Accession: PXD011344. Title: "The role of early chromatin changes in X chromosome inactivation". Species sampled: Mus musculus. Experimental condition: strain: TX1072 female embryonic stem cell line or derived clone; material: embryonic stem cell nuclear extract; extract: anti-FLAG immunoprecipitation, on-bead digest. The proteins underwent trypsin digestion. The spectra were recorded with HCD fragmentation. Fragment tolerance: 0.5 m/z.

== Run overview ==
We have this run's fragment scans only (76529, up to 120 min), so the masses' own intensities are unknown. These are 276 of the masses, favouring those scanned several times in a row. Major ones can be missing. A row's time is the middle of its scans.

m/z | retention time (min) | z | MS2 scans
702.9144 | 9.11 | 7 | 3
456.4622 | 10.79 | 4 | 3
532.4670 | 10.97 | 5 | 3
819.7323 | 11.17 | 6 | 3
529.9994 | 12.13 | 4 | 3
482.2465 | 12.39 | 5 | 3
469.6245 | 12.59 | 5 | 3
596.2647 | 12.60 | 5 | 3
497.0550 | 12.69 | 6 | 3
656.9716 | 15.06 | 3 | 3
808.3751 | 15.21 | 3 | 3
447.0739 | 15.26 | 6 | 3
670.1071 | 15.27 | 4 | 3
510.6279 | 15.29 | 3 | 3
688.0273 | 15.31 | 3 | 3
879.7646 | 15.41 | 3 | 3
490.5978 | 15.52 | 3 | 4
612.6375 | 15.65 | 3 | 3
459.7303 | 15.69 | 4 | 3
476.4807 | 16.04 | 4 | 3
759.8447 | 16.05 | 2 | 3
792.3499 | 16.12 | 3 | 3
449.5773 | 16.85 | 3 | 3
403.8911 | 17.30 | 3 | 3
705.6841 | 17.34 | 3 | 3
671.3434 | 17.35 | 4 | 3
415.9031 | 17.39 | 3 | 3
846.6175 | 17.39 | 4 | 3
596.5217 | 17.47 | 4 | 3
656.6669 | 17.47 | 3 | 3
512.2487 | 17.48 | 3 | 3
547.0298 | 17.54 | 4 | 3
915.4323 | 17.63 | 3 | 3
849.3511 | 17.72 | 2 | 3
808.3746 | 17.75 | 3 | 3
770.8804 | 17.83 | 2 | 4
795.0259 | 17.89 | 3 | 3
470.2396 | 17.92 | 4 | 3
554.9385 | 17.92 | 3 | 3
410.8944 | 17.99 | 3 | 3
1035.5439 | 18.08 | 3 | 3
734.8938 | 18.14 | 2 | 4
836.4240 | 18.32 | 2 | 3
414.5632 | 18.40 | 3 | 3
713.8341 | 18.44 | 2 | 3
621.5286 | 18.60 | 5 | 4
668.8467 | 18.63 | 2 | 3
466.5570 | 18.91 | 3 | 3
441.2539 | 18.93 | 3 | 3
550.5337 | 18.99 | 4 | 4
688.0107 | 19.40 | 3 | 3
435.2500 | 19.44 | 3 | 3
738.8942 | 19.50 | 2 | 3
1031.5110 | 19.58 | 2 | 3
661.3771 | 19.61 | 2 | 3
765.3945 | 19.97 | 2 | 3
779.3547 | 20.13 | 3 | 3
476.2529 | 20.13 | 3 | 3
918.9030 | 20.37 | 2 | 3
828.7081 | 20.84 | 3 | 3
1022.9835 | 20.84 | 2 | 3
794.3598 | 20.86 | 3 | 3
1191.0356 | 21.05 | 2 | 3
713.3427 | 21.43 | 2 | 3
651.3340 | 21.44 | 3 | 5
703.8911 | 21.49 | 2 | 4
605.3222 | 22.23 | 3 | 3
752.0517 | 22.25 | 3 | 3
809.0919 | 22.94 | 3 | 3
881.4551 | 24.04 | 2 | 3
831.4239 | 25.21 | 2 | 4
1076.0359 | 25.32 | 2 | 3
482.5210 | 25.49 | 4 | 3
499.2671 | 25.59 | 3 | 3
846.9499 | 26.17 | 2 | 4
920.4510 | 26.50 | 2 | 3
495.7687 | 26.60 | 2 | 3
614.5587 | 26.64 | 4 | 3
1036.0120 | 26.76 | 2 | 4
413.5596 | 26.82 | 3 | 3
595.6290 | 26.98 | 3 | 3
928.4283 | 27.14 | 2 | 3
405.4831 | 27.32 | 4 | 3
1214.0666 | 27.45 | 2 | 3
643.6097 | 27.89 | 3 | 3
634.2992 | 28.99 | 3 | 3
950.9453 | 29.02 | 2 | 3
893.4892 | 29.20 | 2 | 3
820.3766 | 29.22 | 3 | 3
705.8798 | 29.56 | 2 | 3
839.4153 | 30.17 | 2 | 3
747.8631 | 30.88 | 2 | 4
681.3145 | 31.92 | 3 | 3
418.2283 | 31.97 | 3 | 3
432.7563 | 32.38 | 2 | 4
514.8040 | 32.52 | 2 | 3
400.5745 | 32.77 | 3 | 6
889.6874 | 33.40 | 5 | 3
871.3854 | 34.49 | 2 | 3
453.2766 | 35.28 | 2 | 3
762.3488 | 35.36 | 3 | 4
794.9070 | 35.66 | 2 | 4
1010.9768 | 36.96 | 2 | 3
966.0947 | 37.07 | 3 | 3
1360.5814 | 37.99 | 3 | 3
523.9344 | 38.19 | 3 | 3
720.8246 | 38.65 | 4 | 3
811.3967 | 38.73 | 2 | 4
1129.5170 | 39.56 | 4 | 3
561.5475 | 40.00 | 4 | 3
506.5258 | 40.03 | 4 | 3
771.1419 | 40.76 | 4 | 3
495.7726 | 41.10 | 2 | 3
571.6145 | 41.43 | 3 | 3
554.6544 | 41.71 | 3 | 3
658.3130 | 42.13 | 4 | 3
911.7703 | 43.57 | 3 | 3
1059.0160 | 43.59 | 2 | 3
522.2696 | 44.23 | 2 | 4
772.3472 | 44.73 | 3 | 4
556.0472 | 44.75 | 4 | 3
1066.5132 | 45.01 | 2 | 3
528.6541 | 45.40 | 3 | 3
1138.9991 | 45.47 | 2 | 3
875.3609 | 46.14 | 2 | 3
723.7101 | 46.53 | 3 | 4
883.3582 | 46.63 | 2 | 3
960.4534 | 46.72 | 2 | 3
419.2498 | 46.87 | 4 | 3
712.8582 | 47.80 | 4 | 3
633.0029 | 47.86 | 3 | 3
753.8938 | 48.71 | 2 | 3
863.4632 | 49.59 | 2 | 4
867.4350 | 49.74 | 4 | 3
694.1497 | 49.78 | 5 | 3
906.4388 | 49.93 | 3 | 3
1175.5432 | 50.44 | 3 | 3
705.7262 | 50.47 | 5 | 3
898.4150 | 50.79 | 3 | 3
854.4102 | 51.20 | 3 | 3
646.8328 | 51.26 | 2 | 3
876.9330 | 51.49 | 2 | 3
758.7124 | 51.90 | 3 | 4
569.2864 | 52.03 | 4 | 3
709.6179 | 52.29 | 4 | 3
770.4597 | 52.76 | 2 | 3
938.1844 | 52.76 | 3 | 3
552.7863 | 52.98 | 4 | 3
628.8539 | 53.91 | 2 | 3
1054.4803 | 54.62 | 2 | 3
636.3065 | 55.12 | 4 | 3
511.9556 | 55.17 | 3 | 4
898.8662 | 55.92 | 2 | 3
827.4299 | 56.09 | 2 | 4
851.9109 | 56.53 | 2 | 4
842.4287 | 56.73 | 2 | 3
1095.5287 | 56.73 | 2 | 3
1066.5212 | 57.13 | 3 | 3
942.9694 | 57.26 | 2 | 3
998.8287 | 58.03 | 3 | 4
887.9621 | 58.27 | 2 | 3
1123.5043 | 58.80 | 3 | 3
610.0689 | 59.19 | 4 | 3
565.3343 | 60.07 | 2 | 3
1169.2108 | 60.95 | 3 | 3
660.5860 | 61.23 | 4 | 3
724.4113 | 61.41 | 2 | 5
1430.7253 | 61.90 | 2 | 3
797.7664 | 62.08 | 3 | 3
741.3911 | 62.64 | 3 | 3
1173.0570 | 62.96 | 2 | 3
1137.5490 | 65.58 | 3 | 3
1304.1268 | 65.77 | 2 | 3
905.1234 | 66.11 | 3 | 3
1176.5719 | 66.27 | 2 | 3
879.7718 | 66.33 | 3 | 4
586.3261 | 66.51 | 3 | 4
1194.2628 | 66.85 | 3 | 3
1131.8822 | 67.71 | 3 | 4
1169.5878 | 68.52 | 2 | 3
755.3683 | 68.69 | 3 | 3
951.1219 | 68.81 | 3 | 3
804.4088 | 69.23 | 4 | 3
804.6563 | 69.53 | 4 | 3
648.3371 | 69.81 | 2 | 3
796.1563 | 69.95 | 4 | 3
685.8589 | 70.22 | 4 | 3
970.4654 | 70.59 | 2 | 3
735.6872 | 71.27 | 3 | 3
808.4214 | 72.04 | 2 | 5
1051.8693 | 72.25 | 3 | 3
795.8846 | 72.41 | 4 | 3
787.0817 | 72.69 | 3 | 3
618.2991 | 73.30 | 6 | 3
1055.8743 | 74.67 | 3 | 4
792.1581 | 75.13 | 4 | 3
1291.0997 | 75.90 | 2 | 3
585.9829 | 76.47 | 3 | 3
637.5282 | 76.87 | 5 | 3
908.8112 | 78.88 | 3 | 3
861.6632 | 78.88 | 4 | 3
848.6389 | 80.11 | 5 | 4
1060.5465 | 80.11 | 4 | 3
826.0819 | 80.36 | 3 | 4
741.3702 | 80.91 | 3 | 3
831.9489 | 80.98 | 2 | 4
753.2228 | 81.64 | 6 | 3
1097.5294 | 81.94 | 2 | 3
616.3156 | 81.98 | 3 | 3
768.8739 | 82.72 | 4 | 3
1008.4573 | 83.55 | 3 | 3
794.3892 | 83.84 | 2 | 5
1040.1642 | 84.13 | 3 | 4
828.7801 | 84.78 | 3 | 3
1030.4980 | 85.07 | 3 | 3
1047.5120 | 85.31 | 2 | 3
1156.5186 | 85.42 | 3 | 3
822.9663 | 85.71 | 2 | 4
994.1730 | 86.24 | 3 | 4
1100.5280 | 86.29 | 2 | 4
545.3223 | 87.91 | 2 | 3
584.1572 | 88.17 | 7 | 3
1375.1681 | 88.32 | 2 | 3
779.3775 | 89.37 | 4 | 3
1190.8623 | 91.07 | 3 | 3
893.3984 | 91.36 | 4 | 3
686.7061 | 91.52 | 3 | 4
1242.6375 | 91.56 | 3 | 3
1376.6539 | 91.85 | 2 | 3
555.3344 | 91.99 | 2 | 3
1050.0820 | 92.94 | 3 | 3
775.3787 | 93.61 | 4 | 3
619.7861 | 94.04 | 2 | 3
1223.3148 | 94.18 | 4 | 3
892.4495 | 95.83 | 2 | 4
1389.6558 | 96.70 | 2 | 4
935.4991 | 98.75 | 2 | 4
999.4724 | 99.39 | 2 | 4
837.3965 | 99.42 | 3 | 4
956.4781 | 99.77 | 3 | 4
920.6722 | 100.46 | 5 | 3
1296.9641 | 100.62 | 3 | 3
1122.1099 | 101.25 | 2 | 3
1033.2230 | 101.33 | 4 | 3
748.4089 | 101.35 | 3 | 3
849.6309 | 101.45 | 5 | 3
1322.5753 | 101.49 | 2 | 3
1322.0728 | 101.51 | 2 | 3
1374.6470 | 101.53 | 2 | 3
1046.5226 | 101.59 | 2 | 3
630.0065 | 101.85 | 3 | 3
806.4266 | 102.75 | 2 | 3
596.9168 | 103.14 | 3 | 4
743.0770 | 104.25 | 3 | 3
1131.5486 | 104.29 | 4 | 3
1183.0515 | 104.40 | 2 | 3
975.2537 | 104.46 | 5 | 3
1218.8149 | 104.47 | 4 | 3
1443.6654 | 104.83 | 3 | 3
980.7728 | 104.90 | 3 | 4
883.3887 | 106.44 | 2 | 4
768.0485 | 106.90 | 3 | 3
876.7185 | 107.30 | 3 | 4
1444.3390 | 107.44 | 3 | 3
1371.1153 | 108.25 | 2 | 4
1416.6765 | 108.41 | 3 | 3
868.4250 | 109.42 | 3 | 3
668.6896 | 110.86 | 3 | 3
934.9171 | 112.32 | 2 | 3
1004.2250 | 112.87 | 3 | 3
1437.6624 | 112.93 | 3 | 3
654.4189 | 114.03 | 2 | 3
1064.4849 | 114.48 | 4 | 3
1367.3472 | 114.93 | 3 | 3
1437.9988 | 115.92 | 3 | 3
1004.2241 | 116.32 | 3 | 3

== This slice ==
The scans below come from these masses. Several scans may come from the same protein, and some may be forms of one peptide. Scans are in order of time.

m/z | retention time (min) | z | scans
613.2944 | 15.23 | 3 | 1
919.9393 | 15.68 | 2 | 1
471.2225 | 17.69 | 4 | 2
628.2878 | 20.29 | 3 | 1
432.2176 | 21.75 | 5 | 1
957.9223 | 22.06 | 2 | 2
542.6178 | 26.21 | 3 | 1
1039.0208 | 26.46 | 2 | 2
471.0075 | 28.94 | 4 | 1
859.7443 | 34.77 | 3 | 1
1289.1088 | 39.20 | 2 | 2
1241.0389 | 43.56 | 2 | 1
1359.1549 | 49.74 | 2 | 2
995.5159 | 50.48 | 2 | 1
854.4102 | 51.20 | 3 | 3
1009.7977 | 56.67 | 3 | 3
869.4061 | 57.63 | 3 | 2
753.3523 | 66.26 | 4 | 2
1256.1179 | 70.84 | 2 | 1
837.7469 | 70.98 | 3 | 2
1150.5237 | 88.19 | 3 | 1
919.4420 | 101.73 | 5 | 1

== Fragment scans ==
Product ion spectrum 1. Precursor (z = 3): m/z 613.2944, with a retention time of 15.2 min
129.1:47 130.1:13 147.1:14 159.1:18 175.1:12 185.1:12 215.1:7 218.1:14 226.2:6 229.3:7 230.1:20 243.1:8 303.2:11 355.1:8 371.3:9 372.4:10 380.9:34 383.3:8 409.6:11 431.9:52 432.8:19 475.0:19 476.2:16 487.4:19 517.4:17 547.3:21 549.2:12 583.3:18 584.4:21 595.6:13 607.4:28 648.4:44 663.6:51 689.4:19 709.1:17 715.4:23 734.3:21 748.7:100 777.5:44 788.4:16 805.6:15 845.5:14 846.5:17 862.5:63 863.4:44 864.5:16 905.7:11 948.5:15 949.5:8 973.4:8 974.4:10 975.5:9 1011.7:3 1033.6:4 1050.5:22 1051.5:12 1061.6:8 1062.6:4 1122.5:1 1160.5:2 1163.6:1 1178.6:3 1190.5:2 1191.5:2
First choice: KKMEDGVGCLETAEEAK
Match probability: 99%
Runners-up: n/a
From: Myosin-9 (Myh9, Q8VDD5)
What each peak is: y1-H2O or b2++ (129.1) | y1 (147.1) | y2 (218.1) | a2 (229.3) | b3-NH3 (371.3) | b9++ (475.0) | b4 (517.4) | y5 (547.3) | precursor-H2O+++ (607.4) | y6 (648.4) | b6 (689.4) | y7 (777.5) | b7 (788.4) | b8 (845.5) | b16++ or y16-H2O++ (846.5) | b9 (948.5) | b9 isotope (949.5) | y10 (1050.5) | y10 isotope (1051.5) | b10 (1061.6) | b10 isotope (1062.6) | b11 (1190.5)

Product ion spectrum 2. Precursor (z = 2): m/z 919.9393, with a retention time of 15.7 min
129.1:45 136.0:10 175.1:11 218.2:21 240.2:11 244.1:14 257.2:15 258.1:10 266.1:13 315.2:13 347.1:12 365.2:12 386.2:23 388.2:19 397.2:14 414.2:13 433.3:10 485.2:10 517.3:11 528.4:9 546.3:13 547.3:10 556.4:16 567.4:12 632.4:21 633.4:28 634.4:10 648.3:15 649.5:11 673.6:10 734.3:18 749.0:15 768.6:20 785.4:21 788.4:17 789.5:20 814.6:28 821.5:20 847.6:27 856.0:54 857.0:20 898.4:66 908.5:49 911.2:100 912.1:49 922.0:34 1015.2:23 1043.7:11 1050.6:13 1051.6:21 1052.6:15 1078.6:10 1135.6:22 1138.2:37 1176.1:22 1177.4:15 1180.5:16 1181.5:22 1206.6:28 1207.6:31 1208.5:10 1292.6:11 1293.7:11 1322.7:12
First choice: KKMEDGVGCLETAEEAK via the M+1 peak
Match probability: 99%
Runners-up: n/a
From: Myosin-9 (Myh9, Q8VDD5)
What each peak is: y1-H2O (129.1) | y2 (218.2) | b2-NH3 (240.2) | b2 (257.2) | y3 (347.1) | b3 (388.2) | b4 (517.3) | b5 (632.4) | y6 (648.3) | b7 (788.4) | b10-H2O (1043.7) | y10 (1050.6) | y12 (1206.6)

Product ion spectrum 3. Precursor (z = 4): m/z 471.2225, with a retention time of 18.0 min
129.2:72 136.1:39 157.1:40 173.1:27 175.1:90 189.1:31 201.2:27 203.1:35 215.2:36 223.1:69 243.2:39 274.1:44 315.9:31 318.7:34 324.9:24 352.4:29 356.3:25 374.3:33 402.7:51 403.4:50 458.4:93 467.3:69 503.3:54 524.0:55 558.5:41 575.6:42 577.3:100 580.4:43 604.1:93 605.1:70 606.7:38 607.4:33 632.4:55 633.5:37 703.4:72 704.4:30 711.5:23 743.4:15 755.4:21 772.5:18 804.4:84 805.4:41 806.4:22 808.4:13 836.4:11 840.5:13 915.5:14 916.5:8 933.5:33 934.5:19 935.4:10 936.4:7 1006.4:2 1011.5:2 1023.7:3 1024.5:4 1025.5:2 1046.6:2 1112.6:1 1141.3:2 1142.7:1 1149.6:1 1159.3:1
First choice: KM[+15.9949]EDGVGCLETAEEAKR
Match probability: 99%
Runners-up: n/a
From: Myosin-9 (Myh9, Q8VDD5)
What each peak is: y1-H2O (157.1) | y1 (175.1) | b3++ (203.1) | y6++ (352.4) | y3-H2O (356.3) | y3 (374.3) | y8++ (467.3) | y4 (503.3) | y9++ (524.0) | y10++ (575.6) | b5 (577.3) | y11++ (604.1) | y5 (632.4) | y6 (703.4) | y6 isotope (704.4) | y7 (804.4) | y7 isotope (805.4) | a8 (808.4) | b8 (836.4) | y8-H2O (915.5) | y8-H2O isotope (916.5) | y8 (933.5) | y8 isotope (934.5) | y9 (1046.6) | y10 (1149.6)

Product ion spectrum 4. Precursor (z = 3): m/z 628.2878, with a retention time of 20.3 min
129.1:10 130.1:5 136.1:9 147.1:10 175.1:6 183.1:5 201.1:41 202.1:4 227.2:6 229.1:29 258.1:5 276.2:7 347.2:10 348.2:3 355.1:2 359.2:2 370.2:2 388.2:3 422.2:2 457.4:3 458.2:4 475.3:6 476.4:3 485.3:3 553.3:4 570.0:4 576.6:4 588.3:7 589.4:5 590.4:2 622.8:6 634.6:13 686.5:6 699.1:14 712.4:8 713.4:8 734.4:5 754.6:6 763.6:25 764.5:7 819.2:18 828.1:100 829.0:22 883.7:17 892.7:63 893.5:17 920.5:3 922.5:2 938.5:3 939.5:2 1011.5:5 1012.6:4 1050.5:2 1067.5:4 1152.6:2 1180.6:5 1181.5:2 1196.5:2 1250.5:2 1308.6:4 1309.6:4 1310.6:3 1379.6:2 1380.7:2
First choice: VEEEEERCQYLQAEK
Match probability: 99%
Runners-up: n/a
From: Myosin-9 (Myh9, Q8VDD5)
What each peak is: y1-H2O (129.1) | imm(Y) (136.1) | y1 (147.1) | a2 (201.1) | b2 (229.1) | y2-H2O (258.1) | y2 (276.2) | y3 (347.2) | y4-NH3 (458.2) | y4 (475.3) | y9++ (570.0) | y5 (588.3) | y10++ (634.6) | y11++ (699.1) | y6-NH3 (734.4) | y12++ (763.6) | y13-H2O++ or y13-NH3++ (819.2) | y13++ (828.1) | y14-H2O++ or y14-NH3++ (883.7) | y14++ (892.7) | y10-NH3 (1250.5) | y11-NH3 (1379.6) | y11-NH3 isotope (1380.7)

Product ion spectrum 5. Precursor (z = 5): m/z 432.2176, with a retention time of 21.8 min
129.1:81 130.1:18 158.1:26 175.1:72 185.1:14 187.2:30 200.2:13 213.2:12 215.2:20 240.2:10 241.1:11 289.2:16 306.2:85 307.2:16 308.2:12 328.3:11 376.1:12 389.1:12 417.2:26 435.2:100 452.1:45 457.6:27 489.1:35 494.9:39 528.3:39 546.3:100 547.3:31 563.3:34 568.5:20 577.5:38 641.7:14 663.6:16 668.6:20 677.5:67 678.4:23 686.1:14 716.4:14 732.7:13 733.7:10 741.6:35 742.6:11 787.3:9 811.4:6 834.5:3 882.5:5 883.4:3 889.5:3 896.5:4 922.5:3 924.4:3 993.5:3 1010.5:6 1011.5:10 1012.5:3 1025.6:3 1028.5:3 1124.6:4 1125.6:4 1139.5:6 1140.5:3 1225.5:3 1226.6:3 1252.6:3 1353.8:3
First choice: KTLEDEAKTHEAQIQEMR
Match probability: 99%
Runners-up: n/a
From: Myosin-9 (Myh9, Q8VDD5)
What each peak is: y1-NH3 (158.1) | y1 (175.1) | b2-NH3 (213.2) | y2-NH3 (289.2) | y2 (306.2) | y3-H2O (417.2) | y3 (435.2) | b12+++ (452.1) | y11+++ (457.6) | b13+++ (494.9) | y4-NH3 (546.3) | y4-NH3 isotope (547.3) | y4 (563.3) | b10-H2O++ (568.5) | b10++ (577.5) | b11++ (641.7) | b12-H2O++ (668.6) | b12++ (677.5) | y11++ (686.1) | b6 (716.4) | b13++ (741.6) | b7 or y6-NH3 (787.3) | y14-H2O++ (834.5) | y9-NH3 (1124.6) | y10-NH3 (1225.5) | b12 (1353.8)

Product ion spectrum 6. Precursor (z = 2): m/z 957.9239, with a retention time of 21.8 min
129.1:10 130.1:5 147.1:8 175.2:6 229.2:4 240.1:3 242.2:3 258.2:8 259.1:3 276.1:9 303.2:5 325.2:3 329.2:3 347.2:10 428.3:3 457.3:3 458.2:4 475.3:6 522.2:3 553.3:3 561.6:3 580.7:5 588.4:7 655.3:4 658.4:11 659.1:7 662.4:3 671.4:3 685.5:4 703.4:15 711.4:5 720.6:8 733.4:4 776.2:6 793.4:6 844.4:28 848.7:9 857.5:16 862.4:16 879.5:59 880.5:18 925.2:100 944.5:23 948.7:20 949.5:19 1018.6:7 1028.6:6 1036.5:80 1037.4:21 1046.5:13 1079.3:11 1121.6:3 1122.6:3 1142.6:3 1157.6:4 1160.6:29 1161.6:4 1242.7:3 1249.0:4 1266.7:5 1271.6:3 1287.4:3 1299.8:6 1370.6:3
Relative to scan 4, the neutral mass is about 31.99 Da heavier. The peaks in common include that scan's b2, y1, y2, y3 and y4.
First choice: VEEEEERC[+31.9898]QYLQAEK
Match probability: 80%
Runners-up: anything else (confidence 20%)
From: Myosin-9 (Myh9, Q8VDD5), if the peptide is right
What each peak is: y1-H2O (129.1) | y1 (147.1) | b2 (229.2) | y2-H2O (258.2) | y2 (276.1) | y3-H2O (329.2) | y3 (347.2) | y4-H2O (457.3) | y4-NH3 (458.2) | y4 (475.3) | y6-H2O (733.4) | y7-NH3 (862.4) | y7 (879.5) | y7 isotope (880.5) | precursor-H2O++ (948.7) | b8 (1036.5) | b8 isotope (1037.4) | y10 (1299.8)

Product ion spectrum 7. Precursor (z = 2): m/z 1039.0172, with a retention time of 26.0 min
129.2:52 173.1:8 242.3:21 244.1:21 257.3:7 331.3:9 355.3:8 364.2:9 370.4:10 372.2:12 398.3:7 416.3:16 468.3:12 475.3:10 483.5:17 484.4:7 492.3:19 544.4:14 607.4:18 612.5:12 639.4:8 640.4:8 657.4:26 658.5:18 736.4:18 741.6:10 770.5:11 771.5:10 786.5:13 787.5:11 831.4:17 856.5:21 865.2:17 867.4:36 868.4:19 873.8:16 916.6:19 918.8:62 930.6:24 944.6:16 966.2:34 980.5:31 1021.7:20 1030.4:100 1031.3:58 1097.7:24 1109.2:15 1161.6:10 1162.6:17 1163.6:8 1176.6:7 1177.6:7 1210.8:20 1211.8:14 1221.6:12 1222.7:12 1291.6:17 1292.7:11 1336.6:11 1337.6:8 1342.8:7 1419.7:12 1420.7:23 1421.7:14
First choice: LKKLEEDQIIMEDQNCK
Match probability: 99%
Runners-up: n/a
From: Myosin-9 (Myh9, Q8VDD5)
What each peak is: y1-H2O (129.2) | b2 (242.3) | y3 (364.2) | b3 (370.4) | y4-NH3 (475.3) | b4 (483.5) | b4 isotope (484.4) | y4 (492.3) | y5 (607.4) | b5 (612.5) | y6 (736.4) | b6 (741.6) | b7 (856.5) | y7 (867.4) | y7 isotope (868.4) | y15++ (918.8) | b16++ (966.2) | y8 (980.5) | precursor-H2O++ (1030.4) | b9 (1097.7) | b10 (1210.8) | b10 isotope (1211.8) | y10 (1221.6) | y11 (1336.6) | y11 isotope (1337.6)

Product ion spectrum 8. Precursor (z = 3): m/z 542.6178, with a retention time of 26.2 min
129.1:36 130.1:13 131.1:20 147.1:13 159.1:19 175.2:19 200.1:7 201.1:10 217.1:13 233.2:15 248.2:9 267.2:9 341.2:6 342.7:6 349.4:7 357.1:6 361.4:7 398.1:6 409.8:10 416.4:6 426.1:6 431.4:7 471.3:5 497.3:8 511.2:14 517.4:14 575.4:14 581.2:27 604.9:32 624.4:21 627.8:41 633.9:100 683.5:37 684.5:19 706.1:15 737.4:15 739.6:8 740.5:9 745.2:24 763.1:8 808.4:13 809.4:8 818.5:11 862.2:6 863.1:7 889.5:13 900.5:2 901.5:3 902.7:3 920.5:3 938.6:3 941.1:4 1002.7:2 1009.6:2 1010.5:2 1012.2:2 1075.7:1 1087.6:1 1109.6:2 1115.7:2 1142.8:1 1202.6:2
First choice: HEDELLAKEAELTK
Match probability: 99%
Runners-up: n/a
From: Myosin-9 (Myh9, Q8VDD5)
What each peak is: y1-H2O (129.1) | y1 (147.1) | y2 (248.2) | b2 (267.2) | y3 (361.4) | y7++ (409.8) | y13+++ (497.3) | b4 (511.2) | b5 or b11-H2O++ (624.4) | b6 (737.4) | b13++ (740.5) | y13++ (745.2) | b7 (808.4) | b7 isotope (809.4) | y7 (818.5) | y8 (889.5) | y9 (1002.7) | y10 (1115.7)

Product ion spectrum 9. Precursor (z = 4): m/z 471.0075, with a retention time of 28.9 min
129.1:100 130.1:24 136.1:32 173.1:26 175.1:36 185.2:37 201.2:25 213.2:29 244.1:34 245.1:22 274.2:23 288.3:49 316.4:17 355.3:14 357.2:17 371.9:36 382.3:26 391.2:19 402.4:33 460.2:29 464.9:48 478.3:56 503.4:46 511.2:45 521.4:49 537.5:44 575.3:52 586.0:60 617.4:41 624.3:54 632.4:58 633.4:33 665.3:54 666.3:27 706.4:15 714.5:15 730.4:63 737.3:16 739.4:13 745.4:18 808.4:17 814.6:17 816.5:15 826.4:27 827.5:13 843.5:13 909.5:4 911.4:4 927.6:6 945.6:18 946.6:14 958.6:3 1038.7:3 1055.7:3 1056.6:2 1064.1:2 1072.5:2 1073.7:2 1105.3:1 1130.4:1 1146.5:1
Relative to scan 8, this peptide measures about 255.17 Da heavier. Recurring here: that scan's b4, b6 and b7. Moved by the same mass, divided by the ion's charge: scan 8's y1 to 402.4 (y3 here), y2 to 503.4 (y4 here), y7 to 1073.7 (y9 here), y7++ to 537.5 (y9++ here).
First choice: HEDELLAKEAELTKVR
Match probability: 99%
Runners-up: n/a
From: Myosin-9 (Myh9, Q8VDD5)
What each peak is: y1 (175.1) | y2 (274.2) | b3 or y10+++ (382.3) | y3 (402.4) | y4 (503.4) | b4 (511.2) | y9++ (537.5) | b5 (624.3) | b6 (737.3) | y6 (745.4) | b7 (808.4) | y7 (816.5) | y8-H2O (927.6) | y8 (945.6) | y9-H2O (1055.7) | y9-H2O isotope (1056.6) | y9 (1073.7)

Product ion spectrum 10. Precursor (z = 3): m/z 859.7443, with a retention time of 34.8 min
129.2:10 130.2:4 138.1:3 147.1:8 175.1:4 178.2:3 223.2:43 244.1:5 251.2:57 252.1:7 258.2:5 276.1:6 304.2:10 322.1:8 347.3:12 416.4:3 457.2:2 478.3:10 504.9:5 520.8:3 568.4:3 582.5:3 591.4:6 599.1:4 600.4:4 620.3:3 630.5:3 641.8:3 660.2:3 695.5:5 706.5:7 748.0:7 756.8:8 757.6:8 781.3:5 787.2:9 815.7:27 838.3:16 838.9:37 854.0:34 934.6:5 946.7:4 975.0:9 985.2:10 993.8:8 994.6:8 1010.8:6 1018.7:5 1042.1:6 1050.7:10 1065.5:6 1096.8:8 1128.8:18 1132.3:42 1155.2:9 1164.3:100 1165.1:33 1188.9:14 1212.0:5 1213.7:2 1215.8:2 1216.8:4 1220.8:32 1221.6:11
First choice: HLAAENRLTEM[+15.9949]ETMQSQLMAEK
Match probability: 99%
Runners-up: n/a
From: Myosin-9 (Myh9, Q8VDD5)
What each peak is: y1-H2O (129.2) | y1 (147.1) | a2 (223.2) | b2 (251.2) | y2-H2O (258.2) | y2 (276.1) | b3-H2O (304.2) | b3 (322.1) | y3 (347.3) | y4 (478.3) | b10++ (568.4) | y5 (591.4) | b11++ (641.8) | b12++ (706.5) | precursor-H2O+++ (854.0) | y8 (934.6) | b17-H2O++ (985.2) | b18++ (1050.7) | y9 (1065.5) | y19++ (1128.8) | y20-H2O++ (1155.2) | y20++ (1164.3) | y21++ (1220.8)

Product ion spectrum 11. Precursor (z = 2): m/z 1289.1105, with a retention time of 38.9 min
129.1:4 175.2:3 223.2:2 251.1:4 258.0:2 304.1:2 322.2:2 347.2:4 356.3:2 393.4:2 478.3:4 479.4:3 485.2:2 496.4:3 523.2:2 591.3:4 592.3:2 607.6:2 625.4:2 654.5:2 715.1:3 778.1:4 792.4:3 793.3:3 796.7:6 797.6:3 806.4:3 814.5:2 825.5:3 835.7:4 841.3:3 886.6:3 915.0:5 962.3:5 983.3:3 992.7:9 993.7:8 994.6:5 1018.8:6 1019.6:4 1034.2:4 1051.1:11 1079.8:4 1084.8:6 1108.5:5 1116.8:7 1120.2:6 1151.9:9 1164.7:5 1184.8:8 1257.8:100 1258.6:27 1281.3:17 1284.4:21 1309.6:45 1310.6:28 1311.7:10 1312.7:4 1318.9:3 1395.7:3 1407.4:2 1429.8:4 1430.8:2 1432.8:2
The same neutral mass as scan 10, at another charge, but 4 min later. A modification may sit on another residue here, which would move the fragments between the two sites. Shared peaks include that scan's b2, y3, y4 and y5.
First choice: HLAAENRLTEMETM[+15.9949]QSQLMAEK
Match probability: 95%
Runners-up: n/a
From: Myosin-9 (Myh9, Q8VDD5)
What each peak is: y1-H2O (129.1) | a2 (223.2) | b2 (251.1) | y3 (347.2) | y4 (478.3) | y5 (591.3) | y5 isotope (592.3) | b7 (792.4) | y7 (806.4) | b20++ (1151.9) | b12 (1395.7)

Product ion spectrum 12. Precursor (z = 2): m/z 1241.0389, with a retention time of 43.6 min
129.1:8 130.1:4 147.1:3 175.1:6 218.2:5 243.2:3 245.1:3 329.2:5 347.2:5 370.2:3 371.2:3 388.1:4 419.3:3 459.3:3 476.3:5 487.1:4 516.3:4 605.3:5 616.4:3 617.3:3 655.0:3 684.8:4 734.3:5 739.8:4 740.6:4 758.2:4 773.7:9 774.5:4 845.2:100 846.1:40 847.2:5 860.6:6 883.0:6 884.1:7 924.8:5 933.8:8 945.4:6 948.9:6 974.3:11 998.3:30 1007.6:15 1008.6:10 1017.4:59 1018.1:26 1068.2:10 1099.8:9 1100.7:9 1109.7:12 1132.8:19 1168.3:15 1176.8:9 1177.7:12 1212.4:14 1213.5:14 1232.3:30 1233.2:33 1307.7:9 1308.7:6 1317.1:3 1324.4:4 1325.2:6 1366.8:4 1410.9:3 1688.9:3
First choice: [-17.0265]-QMEDEKNSFREQLEEEEEAK
Match probability: 99%
Runners-up: n/a
From: Myosin-9 (Myh9, Q8VDD5)
What each peak is: y1-H2O (129.1) | y1 (147.1) | y2 (218.2) | b2 (243.2) | y3-H2O (329.2) | y3 (347.2) | y4 (476.3) | b4 (487.1) | y5 (605.3) | b5 (616.4) | y6 (734.3) | b8 (945.4) | y16++ (998.3) | b17++ (1068.2) | b18++ (1132.8) | b19++ (1168.3) | y19-H2O++ (1176.8) | precursor-H2O++ (1232.3)

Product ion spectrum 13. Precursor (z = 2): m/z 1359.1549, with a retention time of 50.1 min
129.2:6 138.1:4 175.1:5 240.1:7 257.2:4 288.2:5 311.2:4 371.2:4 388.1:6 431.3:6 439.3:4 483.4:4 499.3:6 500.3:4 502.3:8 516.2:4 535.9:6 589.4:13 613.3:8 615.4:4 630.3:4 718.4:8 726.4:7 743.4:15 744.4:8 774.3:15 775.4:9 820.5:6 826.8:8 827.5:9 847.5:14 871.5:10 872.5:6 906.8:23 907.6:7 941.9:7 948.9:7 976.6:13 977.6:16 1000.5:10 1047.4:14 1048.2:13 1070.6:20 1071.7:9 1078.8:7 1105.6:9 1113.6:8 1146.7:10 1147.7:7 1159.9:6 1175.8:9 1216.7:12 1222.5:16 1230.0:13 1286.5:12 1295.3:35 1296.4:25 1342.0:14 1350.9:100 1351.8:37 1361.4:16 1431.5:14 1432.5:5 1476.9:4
First choice: KMQQNIQELEEQLEEEESARQK
Match probability: 99%
Runners-up: n/a
From: Myosin-9 (Myh9, Q8VDD5)
What each peak is: y1-H2O (129.2) | y2-H2O (257.2) | b3-NH3 (371.2) | b3 (388.1) | y3 (431.3) | b4-NH3 (499.3) | y4 (502.3) | b4 (516.2) | y5 (589.4) | b5-NH3 (613.3) | b5 (630.3) | y6 (718.4) | b6-NH3 (726.4) | b6 (743.4) | b6 isotope (744.4) | y7 (847.5) | b7 (871.5) | b7 isotope (872.5) | y8 (976.6) | b8 (1000.5) | y9 (1105.6) | b9 (1113.6) | y20++ (1230.0) | y21++ (1295.3)

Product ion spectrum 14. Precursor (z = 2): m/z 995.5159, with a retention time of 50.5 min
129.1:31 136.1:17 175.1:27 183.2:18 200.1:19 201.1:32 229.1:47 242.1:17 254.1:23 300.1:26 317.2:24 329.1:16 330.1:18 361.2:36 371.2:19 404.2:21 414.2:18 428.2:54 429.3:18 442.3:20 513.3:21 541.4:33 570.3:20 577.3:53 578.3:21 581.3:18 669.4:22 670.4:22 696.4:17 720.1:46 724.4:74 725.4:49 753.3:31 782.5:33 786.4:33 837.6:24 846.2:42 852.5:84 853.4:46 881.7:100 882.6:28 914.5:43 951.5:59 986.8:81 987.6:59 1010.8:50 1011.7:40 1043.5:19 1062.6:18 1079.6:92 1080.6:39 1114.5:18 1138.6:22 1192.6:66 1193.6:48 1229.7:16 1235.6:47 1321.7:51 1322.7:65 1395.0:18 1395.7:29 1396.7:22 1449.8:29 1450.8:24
First choice: VEAQLQELQVKFSEGER
Match probability: 99%
Runners-up: n/a
From: Myosin-9 (Myh9, Q8VDD5)
What each peak is: y1 (175.1) | a2 (201.1) | b2 (229.1) | b3 (300.1) | y3 (361.2) | b4 (428.2) | b4 isotope (429.3) | a5 (513.3) | b5 (541.4) | y5 (577.3) | y5 isotope (578.3) | b6 (669.4) | y6 (724.4) | y14++ (846.2) | y7 (852.5) | y7 isotope (853.4) | y15++ (881.7) | y8 (951.5) | precursor-H2O++ (986.8) | y9-NH3 (1062.6) | y9 (1079.6) | y9 isotope (1080.6) | b10 (1138.6) | y10 (1192.6) | y10 isotope (1193.6) | y11 (1321.7) | b12-H2O (1395.7) | b12-H2O isotope (1396.7) | y12 (1449.8) | y12 isotope (1450.8)

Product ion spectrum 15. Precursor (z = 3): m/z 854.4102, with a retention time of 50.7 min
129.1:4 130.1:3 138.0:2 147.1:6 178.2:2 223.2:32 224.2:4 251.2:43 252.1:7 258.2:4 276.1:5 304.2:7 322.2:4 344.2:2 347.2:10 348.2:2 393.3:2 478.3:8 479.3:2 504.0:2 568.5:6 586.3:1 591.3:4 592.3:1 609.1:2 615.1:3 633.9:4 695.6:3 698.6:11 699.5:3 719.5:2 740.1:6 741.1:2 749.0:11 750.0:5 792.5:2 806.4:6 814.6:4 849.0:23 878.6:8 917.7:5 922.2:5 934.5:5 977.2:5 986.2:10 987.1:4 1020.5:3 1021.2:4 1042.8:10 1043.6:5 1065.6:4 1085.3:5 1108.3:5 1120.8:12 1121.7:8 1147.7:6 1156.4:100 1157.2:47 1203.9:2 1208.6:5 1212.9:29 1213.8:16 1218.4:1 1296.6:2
Compared with scan 11, the neutral mass is about 16.00 Da lighter. The peaks in common include that scan's b2, b7, y3, y4, y5 and y7.
First choice: HLAAENRLTEMETMQSQLMAEK
Match probability: 99%
Runners-up: n/a
From: Myosin-9 (Myh9, Q8VDD5)
What each peak is: y1-H2O (129.1) | y1 (147.1) | a2 (223.2) | b2 (251.2) | y2-H2O (258.2) | y2 (276.1) | b3-H2O (304.2) | b3 (322.2) | y3 (347.2) | b4 (393.3) | y4 (478.3) | y4 isotope (479.3) | b10++ (568.5) | y5 (591.3) | y5 isotope (592.3) | b11++ (633.9) | b12++ (698.6) | y6 (719.5) | b13++ (749.0) | b7 (792.5) | y7 (806.4) | b14++ (814.6) | b15++ (878.6) | b16++ (922.2) | y8 (934.5) | b17-H2O++ (977.2) | b17++ (986.2) | y17++ (1020.5) | b18++ (1042.8) | y9 (1065.6) | y18++ (1085.3) | y19++ (1120.8) | y20++ (1156.4) | y21++ (1212.9)

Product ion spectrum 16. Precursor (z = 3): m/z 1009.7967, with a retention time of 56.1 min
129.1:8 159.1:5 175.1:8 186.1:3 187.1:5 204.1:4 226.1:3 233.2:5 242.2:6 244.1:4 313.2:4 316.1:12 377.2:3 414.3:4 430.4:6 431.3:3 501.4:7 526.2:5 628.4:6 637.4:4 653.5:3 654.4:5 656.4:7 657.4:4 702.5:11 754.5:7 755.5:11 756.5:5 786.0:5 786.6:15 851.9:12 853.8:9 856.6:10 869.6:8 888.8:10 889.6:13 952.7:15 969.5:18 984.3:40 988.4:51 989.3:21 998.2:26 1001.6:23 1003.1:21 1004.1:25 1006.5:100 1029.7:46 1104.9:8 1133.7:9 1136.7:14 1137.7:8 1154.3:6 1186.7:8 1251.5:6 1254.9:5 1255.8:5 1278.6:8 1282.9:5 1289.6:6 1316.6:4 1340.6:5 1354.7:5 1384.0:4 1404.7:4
First choice: FLSNGHVTIPGQQ[+0.9840]DKDMFQETM[+15.9949]EAMR
Match probability: 55%
Runners-up: FLSNGHVTIPGQQDKDMFQETM[+15.9949]EAMR via the M+1 peak (confidence 20%); FLSNGHVTIPGQ[+0.9840]QDKDMFQETM[+15.9949]EAMR (confidence 10%); FLSNGHVTIPGQQ[+0.9840]DKDMFQETMEAM[+15.9949]R (confidence 5%)
From: Myosin-9 (Myh9, Q8VDD5)
What each peak is (first sequence): y1 (175.1) | a2 (233.2) | y3 (377.2) | b5-H2O (501.4) | y5 (653.5) | b6 (656.4) | b6 isotope (657.4) | y6 (754.5) | b7 (755.5) | b7 isotope (756.5) | b8 (856.6) | y14++ or y23-NH3+++ (888.8) | b9-NH3 or y15++ (952.7) | b9 (969.5) | precursor-H2O+++ (1004.1) | y17++ (1029.7) | y20++ (1186.7) | b12 (1251.5) | y10 (1289.6) | y23++ (1340.6) | y11 (1404.7)

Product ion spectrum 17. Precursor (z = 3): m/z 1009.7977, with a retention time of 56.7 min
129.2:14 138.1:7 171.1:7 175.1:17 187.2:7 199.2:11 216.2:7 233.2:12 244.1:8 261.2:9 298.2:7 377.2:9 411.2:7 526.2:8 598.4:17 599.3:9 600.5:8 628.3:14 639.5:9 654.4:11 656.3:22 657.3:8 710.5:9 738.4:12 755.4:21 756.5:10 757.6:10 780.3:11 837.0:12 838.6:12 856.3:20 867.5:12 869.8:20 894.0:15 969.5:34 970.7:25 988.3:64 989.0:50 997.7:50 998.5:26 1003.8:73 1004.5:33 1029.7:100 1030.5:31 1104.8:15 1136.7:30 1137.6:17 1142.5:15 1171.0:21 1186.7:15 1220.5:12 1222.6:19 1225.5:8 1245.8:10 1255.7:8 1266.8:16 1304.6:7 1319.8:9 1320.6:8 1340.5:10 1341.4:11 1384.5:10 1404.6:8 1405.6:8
First choice: FLSNGHVTIPGQQDKDM[+15.9949]FQETMEAMR via the M+1 peak
Match probability: 50%
Runners-up: FLSNGHVTIPGQ[+0.9840]QDKDM[+15.9949]FQETMEAMR (confidence 15%); FLSNGHVTIPGQQ[+0.9840]DKDM[+15.9949]FQETMEAMR (confidence 15%); anything else (confidence 20%)
From: Myosin-9 (Myh9, Q8VDD5)
What each peak is (first sequence): y1 (175.1) | a2 (233.2) | b2-NH3 (244.1) | b2 (261.2) | y3 (377.2) | a6 (628.3) | y16+++ (654.4) | b6 (656.3) | b6 isotope (657.3) | y6 (738.4) | b7 (755.4) | b7 isotope (756.5) | y21+++ (837.0) | b8 (856.3) | y7 (867.5) | b16++ (869.8) | y23+++ (894.0) | b9 (969.5) | b9 isotope (970.7) | precursor-H2O+++ (1003.8) | y17++ (1029.7) | y19++ or b20-NH3++ (1136.7) | y9 (1142.5) | y23++ (1340.5) | y11 (1404.6) | y11 isotope (1405.6)

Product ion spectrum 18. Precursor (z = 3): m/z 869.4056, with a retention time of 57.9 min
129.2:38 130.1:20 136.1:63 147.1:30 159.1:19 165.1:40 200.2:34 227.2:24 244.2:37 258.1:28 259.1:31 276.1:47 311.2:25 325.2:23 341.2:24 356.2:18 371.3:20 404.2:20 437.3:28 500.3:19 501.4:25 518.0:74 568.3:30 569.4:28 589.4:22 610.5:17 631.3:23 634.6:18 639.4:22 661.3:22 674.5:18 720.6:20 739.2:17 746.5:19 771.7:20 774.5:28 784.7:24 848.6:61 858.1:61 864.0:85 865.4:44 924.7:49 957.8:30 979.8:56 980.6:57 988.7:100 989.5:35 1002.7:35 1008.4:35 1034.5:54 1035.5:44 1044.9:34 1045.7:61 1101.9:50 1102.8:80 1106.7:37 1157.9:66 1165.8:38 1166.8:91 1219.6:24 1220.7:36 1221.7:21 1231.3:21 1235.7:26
First choice: no confident match

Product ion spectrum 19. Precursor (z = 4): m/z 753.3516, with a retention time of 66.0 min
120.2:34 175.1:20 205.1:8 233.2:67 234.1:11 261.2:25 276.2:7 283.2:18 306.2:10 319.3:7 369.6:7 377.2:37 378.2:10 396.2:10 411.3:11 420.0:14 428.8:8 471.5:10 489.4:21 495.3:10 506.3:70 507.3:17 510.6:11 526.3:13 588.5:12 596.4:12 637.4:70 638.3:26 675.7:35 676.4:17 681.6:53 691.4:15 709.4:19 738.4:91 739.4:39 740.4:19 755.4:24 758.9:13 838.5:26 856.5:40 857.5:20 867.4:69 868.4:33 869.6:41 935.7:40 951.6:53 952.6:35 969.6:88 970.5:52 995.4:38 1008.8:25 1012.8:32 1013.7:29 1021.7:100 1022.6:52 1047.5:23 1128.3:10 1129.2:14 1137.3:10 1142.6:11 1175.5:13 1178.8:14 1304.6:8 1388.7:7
First choice: FLSNGHVTIPGQQDKDMFQETMEAMR
Match probability: 99%
Runners-up: n/a
From: Myosin-9 (Myh9, Q8VDD5)
What each peak is: imm(F) (120.2) | y1 (175.1) | a2 (233.2) | b2 (261.2) | y2 (306.2) | y5++ (319.3) | y6++ (369.6) | y3 (377.2) | y3 isotope (378.2) | b8++ (428.8) | y4 (506.3) | y4 isotope (507.3) | y5 (637.4) | y17+++ or b13-H2O++ (681.6) | y6 (738.4) | y6 isotope (739.4) | b7 (755.4) | y12++ (758.9) | b8-H2O (838.5) | b8 (856.5) | b8 isotope (857.5) | y7 (867.4) | y7 isotope (868.4) | b16++ (869.6) | b9-H2O (951.6) | b9-H2O isotope (952.6) | b9 (969.6) | b9 isotope (970.5) | y8 (995.4) | b18++ (1008.8) | y17++ (1021.7) | b20-H2O++ or y19++ (1128.3) | b20++ (1137.3) | y9 (1142.6) | y11 (1388.7)

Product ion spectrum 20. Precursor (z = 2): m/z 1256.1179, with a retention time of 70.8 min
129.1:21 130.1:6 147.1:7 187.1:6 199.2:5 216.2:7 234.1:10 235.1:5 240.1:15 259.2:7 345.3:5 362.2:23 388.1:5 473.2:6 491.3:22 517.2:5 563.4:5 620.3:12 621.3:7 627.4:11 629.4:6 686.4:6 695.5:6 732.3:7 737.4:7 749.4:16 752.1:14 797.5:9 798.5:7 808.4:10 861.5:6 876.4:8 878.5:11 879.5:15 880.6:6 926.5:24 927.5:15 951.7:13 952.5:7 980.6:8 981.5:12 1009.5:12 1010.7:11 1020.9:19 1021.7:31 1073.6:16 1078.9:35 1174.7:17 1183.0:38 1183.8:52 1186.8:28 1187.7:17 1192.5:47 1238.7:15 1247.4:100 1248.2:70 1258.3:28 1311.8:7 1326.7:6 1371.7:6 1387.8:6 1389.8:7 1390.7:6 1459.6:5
First choice: LLEDRVAEFTTNLMEEEEKSK
Match probability: 99%
Runners-up: n/a
From: Myosin-9 (Myh9, Q8VDD5)
What each peak is: y1-H2O (129.1) | y1 (147.1) | a2 (199.2) | y2-H2O (216.2) | y2 (234.1) | y3-NH3 (345.3) | y3 (362.2) | y4 (491.3) | y5 (620.3) | b5 (627.4) | b12++ (695.5) | y6-NH3 (732.3) | y6 (749.4) | b13++ (752.1) | b7 (797.5) | y7-NH3 (861.5) | y7 (878.5) | b8 (926.5) | b8 isotope (927.5) | y8 (1009.5) | y17++ (1020.9) | b9 (1073.6) | y18++ (1078.9) | b10 (1174.7) | b20++ (1183.0) | precursor-H2O++ (1247.4) | b12-H2O (1371.7) | b12 (1389.8) | b12 isotope (1390.7)

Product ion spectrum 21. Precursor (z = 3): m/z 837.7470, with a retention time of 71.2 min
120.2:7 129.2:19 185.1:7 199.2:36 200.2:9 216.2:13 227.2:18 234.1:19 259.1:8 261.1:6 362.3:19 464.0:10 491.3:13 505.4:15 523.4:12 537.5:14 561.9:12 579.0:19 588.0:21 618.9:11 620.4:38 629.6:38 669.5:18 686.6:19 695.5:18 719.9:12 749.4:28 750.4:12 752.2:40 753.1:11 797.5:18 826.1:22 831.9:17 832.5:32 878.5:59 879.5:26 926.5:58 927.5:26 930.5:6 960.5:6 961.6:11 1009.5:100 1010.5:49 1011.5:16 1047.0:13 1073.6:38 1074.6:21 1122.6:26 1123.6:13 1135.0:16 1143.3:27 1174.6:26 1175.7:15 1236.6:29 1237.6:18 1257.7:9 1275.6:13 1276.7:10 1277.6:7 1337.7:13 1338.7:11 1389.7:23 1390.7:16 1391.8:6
Same neutral mass as scan 20, in a different charge state and at about the same time. Shared peaks include scan 20's b13++, y2, y3, y4, y5, y6, y7 and y8.
First choice: LLEDRVAEFTTNLMEEEEKSK
Match probability: 99%
Runners-up: n/a
From: Myosin-9 (Myh9, Q8VDD5)
What each peak is: imm(F) (120.2) | y1-H2O (129.2) | a2 (199.2) | y2-H2O (216.2) | b2 (227.2) | y2 (234.1) | y3 (362.3) | b8++ (464.0) | y4 (491.3) | y8++ (505.4) | b9++ (537.5) | y9++ (561.9) | b10-H2O++ (579.0) | b10++ (588.0) | y10++ (618.9) | y5 (620.4) | y11++ (669.5) | b12-H2O++ (686.6) | b12++ (695.5) | y12++ (719.9) | y6 (749.4) | y6 isotope (750.4) | b13++ (752.2) | b7 (797.5) | precursor-H2O+++ (831.9) | y7 (878.5) | y7 isotope (879.5) | b8 (926.5) | b8 isotope (927.5) | y8 (1009.5) | y8 isotope (1010.5) | b9 (1073.6) | b9 isotope (1074.6) | y9 (1122.6) | y9 isotope (1123.6) | y19++ (1143.3) | b10 (1174.6) | b10 isotope (1175.7) | y10 (1236.6) | y10 isotope (1237.6) | b11-H2O (1257.7) | b11 (1275.6) | b11 isotope (1276.7) | y11 (1337.7) | y11 isotope (1338.7) | b12 (1389.7) | b12 isotope (1390.7)

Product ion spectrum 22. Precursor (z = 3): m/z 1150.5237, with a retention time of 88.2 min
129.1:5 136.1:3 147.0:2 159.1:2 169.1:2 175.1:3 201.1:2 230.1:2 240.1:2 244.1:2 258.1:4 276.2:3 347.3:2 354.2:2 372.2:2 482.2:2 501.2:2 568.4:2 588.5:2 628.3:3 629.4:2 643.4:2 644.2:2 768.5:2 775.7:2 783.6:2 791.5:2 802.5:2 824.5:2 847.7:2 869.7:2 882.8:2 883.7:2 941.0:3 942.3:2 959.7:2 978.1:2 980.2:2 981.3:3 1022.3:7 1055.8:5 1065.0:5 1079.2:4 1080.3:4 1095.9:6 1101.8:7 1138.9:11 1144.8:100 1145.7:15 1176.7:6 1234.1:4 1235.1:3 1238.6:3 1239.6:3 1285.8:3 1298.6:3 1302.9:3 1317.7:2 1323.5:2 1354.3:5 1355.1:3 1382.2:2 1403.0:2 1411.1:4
First choice: QELEEICHDLEARVEEEEERCQYLQAEK via the M+1 peak
Match probability: 70%
Runners-up: QELEEICHDLEARVEEEEERCQ[+0.9840]YLQAEK (confidence 5%); anything else (confidence 25%)
From: Myosin-9 (Myh9, Q8VDD5), if the peptide is right
What each peak is (first sequence): y2 (276.2) | y3 (347.3) | y5 (588.5) | y15++ (942.3) | y17++ (1055.8) | y9 (1138.9) | y19++ (1176.7) | b21++ (1285.8) | y21++ (1302.9) | y22++ (1354.3) | y23++ (1411.1)

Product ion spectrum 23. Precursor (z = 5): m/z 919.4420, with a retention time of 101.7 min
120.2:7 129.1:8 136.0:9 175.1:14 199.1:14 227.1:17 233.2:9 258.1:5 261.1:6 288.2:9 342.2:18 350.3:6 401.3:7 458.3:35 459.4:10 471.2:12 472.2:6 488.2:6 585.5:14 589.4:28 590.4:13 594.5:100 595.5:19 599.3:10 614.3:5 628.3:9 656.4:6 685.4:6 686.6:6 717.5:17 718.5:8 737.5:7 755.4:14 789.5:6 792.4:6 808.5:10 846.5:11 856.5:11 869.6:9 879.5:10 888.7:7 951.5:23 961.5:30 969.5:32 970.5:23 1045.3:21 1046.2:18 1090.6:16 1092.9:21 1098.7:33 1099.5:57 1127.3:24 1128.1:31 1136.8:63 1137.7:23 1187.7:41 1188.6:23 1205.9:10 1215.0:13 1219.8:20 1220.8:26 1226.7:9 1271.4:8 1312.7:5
Relative to scan 19, the neutral mass is about 1582.80 Da heavier. The peaks in common include that scan's b2, b7, b8, b9, b16++ and y1.
First choice: FLSNGHVTIPGQQDKDMFQETMEAMRIMGIPEDEQMGLLR
Match probability: 98%
Runners-up: n/a
From: Myosin-9 (Myh9, Q8VDD5)
What each peak is: y1 (175.1) | a2 (233.2) | b2 (261.1) | y2 (288.2) | y3 (401.3) | y4 (458.3) | y4 isotope (459.4) | y5 (589.4) | y5 isotope (590.4) | y10++ (594.5) | a6 (628.3) | b6 (656.4) | y6 (717.5) | y6 isotope (718.5) | b7-H2O (737.5) | b7 (755.4) | y7 (846.5) | b8 (856.5) | b16++ (869.6) | y15++ (879.5) | b9-H2O (951.5) | y8 (961.5) | b9 (969.5) | b9 isotope (970.5) | y18++ (1045.3) | y9 (1090.6) | b29+++ (1098.7) | b20-H2O++ (1128.1) | y10 (1187.7) | y10 isotope (1188.6)

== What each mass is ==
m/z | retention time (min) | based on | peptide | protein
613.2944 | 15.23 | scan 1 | KKMEDGVGCLETAEEAK | Myh9
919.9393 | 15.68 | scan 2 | KKMEDGVGCLETAEEAK via the M+1 peak | Myh9
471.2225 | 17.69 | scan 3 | KM[+15.9949]EDGVGCLETAEEAKR | Myh9
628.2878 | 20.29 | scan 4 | VEEEEERCQYLQAEK | Myh9
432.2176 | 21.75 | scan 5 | KTLEDEAKTHEAQIQEMR | Myh9
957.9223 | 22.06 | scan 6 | VEEEEERC[+31.9898]QYLQAEK (uncertain) | Myh9, if the peptide is right
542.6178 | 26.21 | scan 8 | HEDELLAKEAELTK | Myh9
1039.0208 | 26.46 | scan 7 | LKKLEEDQIIMEDQNCK | Myh9
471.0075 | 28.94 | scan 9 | HEDELLAKEAELTKVR | Myh9
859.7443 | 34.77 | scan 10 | HLAAENRLTEM[+15.9949]ETMQSQLMAEK | Myh9
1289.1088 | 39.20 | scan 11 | HLAAENRLTEMETM[+15.9949]QSQLMAEK | Myh9
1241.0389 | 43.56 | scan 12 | [-17.0265]-QMEDEKNSFREQLEEEEEAK | Myh9
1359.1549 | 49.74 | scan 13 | KMQQNIQELEEQLEEEESARQK | Myh9
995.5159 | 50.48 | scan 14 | VEAQLQELQVKFSEGER | Myh9
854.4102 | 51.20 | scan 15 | HLAAENRLTEMETMQSQLMAEK | Myh9
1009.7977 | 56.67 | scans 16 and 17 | FLSNGHVTIPGQQ[+0.9840]DKDMFQETM[+15.9949]EAMR (modification uncertain) | Myh9
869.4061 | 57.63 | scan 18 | unknown | -
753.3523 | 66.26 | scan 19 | FLSNGHVTIPGQQDKDMFQETMEAMR | Myh9
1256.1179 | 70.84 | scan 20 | LLEDRVAEFTTNLMEEEEKSK | Myh9
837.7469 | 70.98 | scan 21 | LLEDRVAEFTTNLMEEEEKSK | Myh9
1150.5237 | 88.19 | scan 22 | QELEEICHDLEARVEEEEERCQYLQAEK via the M+1 peak (uncertain) | Myh9, if the peptide is right
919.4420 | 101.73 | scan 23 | FLSNGHVTIPGQQDKDMFQETMEAMRIMGIPEDEQMGLLR | Myh9

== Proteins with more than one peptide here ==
- Scans 1, 2, 3, 4, 5, 7, 8, 9, 10, 11, 12, 13, 14, 15, 16, 17, 19, 20, 21 and 23: 14 peptides of Myosin-9 (Myh9, Q8VDD5). These scans cover residues 302-341, 843-858, 861-882, 924-938, 940-961, 973-989, 996-1016, 1174-1191, 1250-1266, 1333-1352 and 1371-1388 of its 1960 residues. Scans 6 and 22 may belong here too.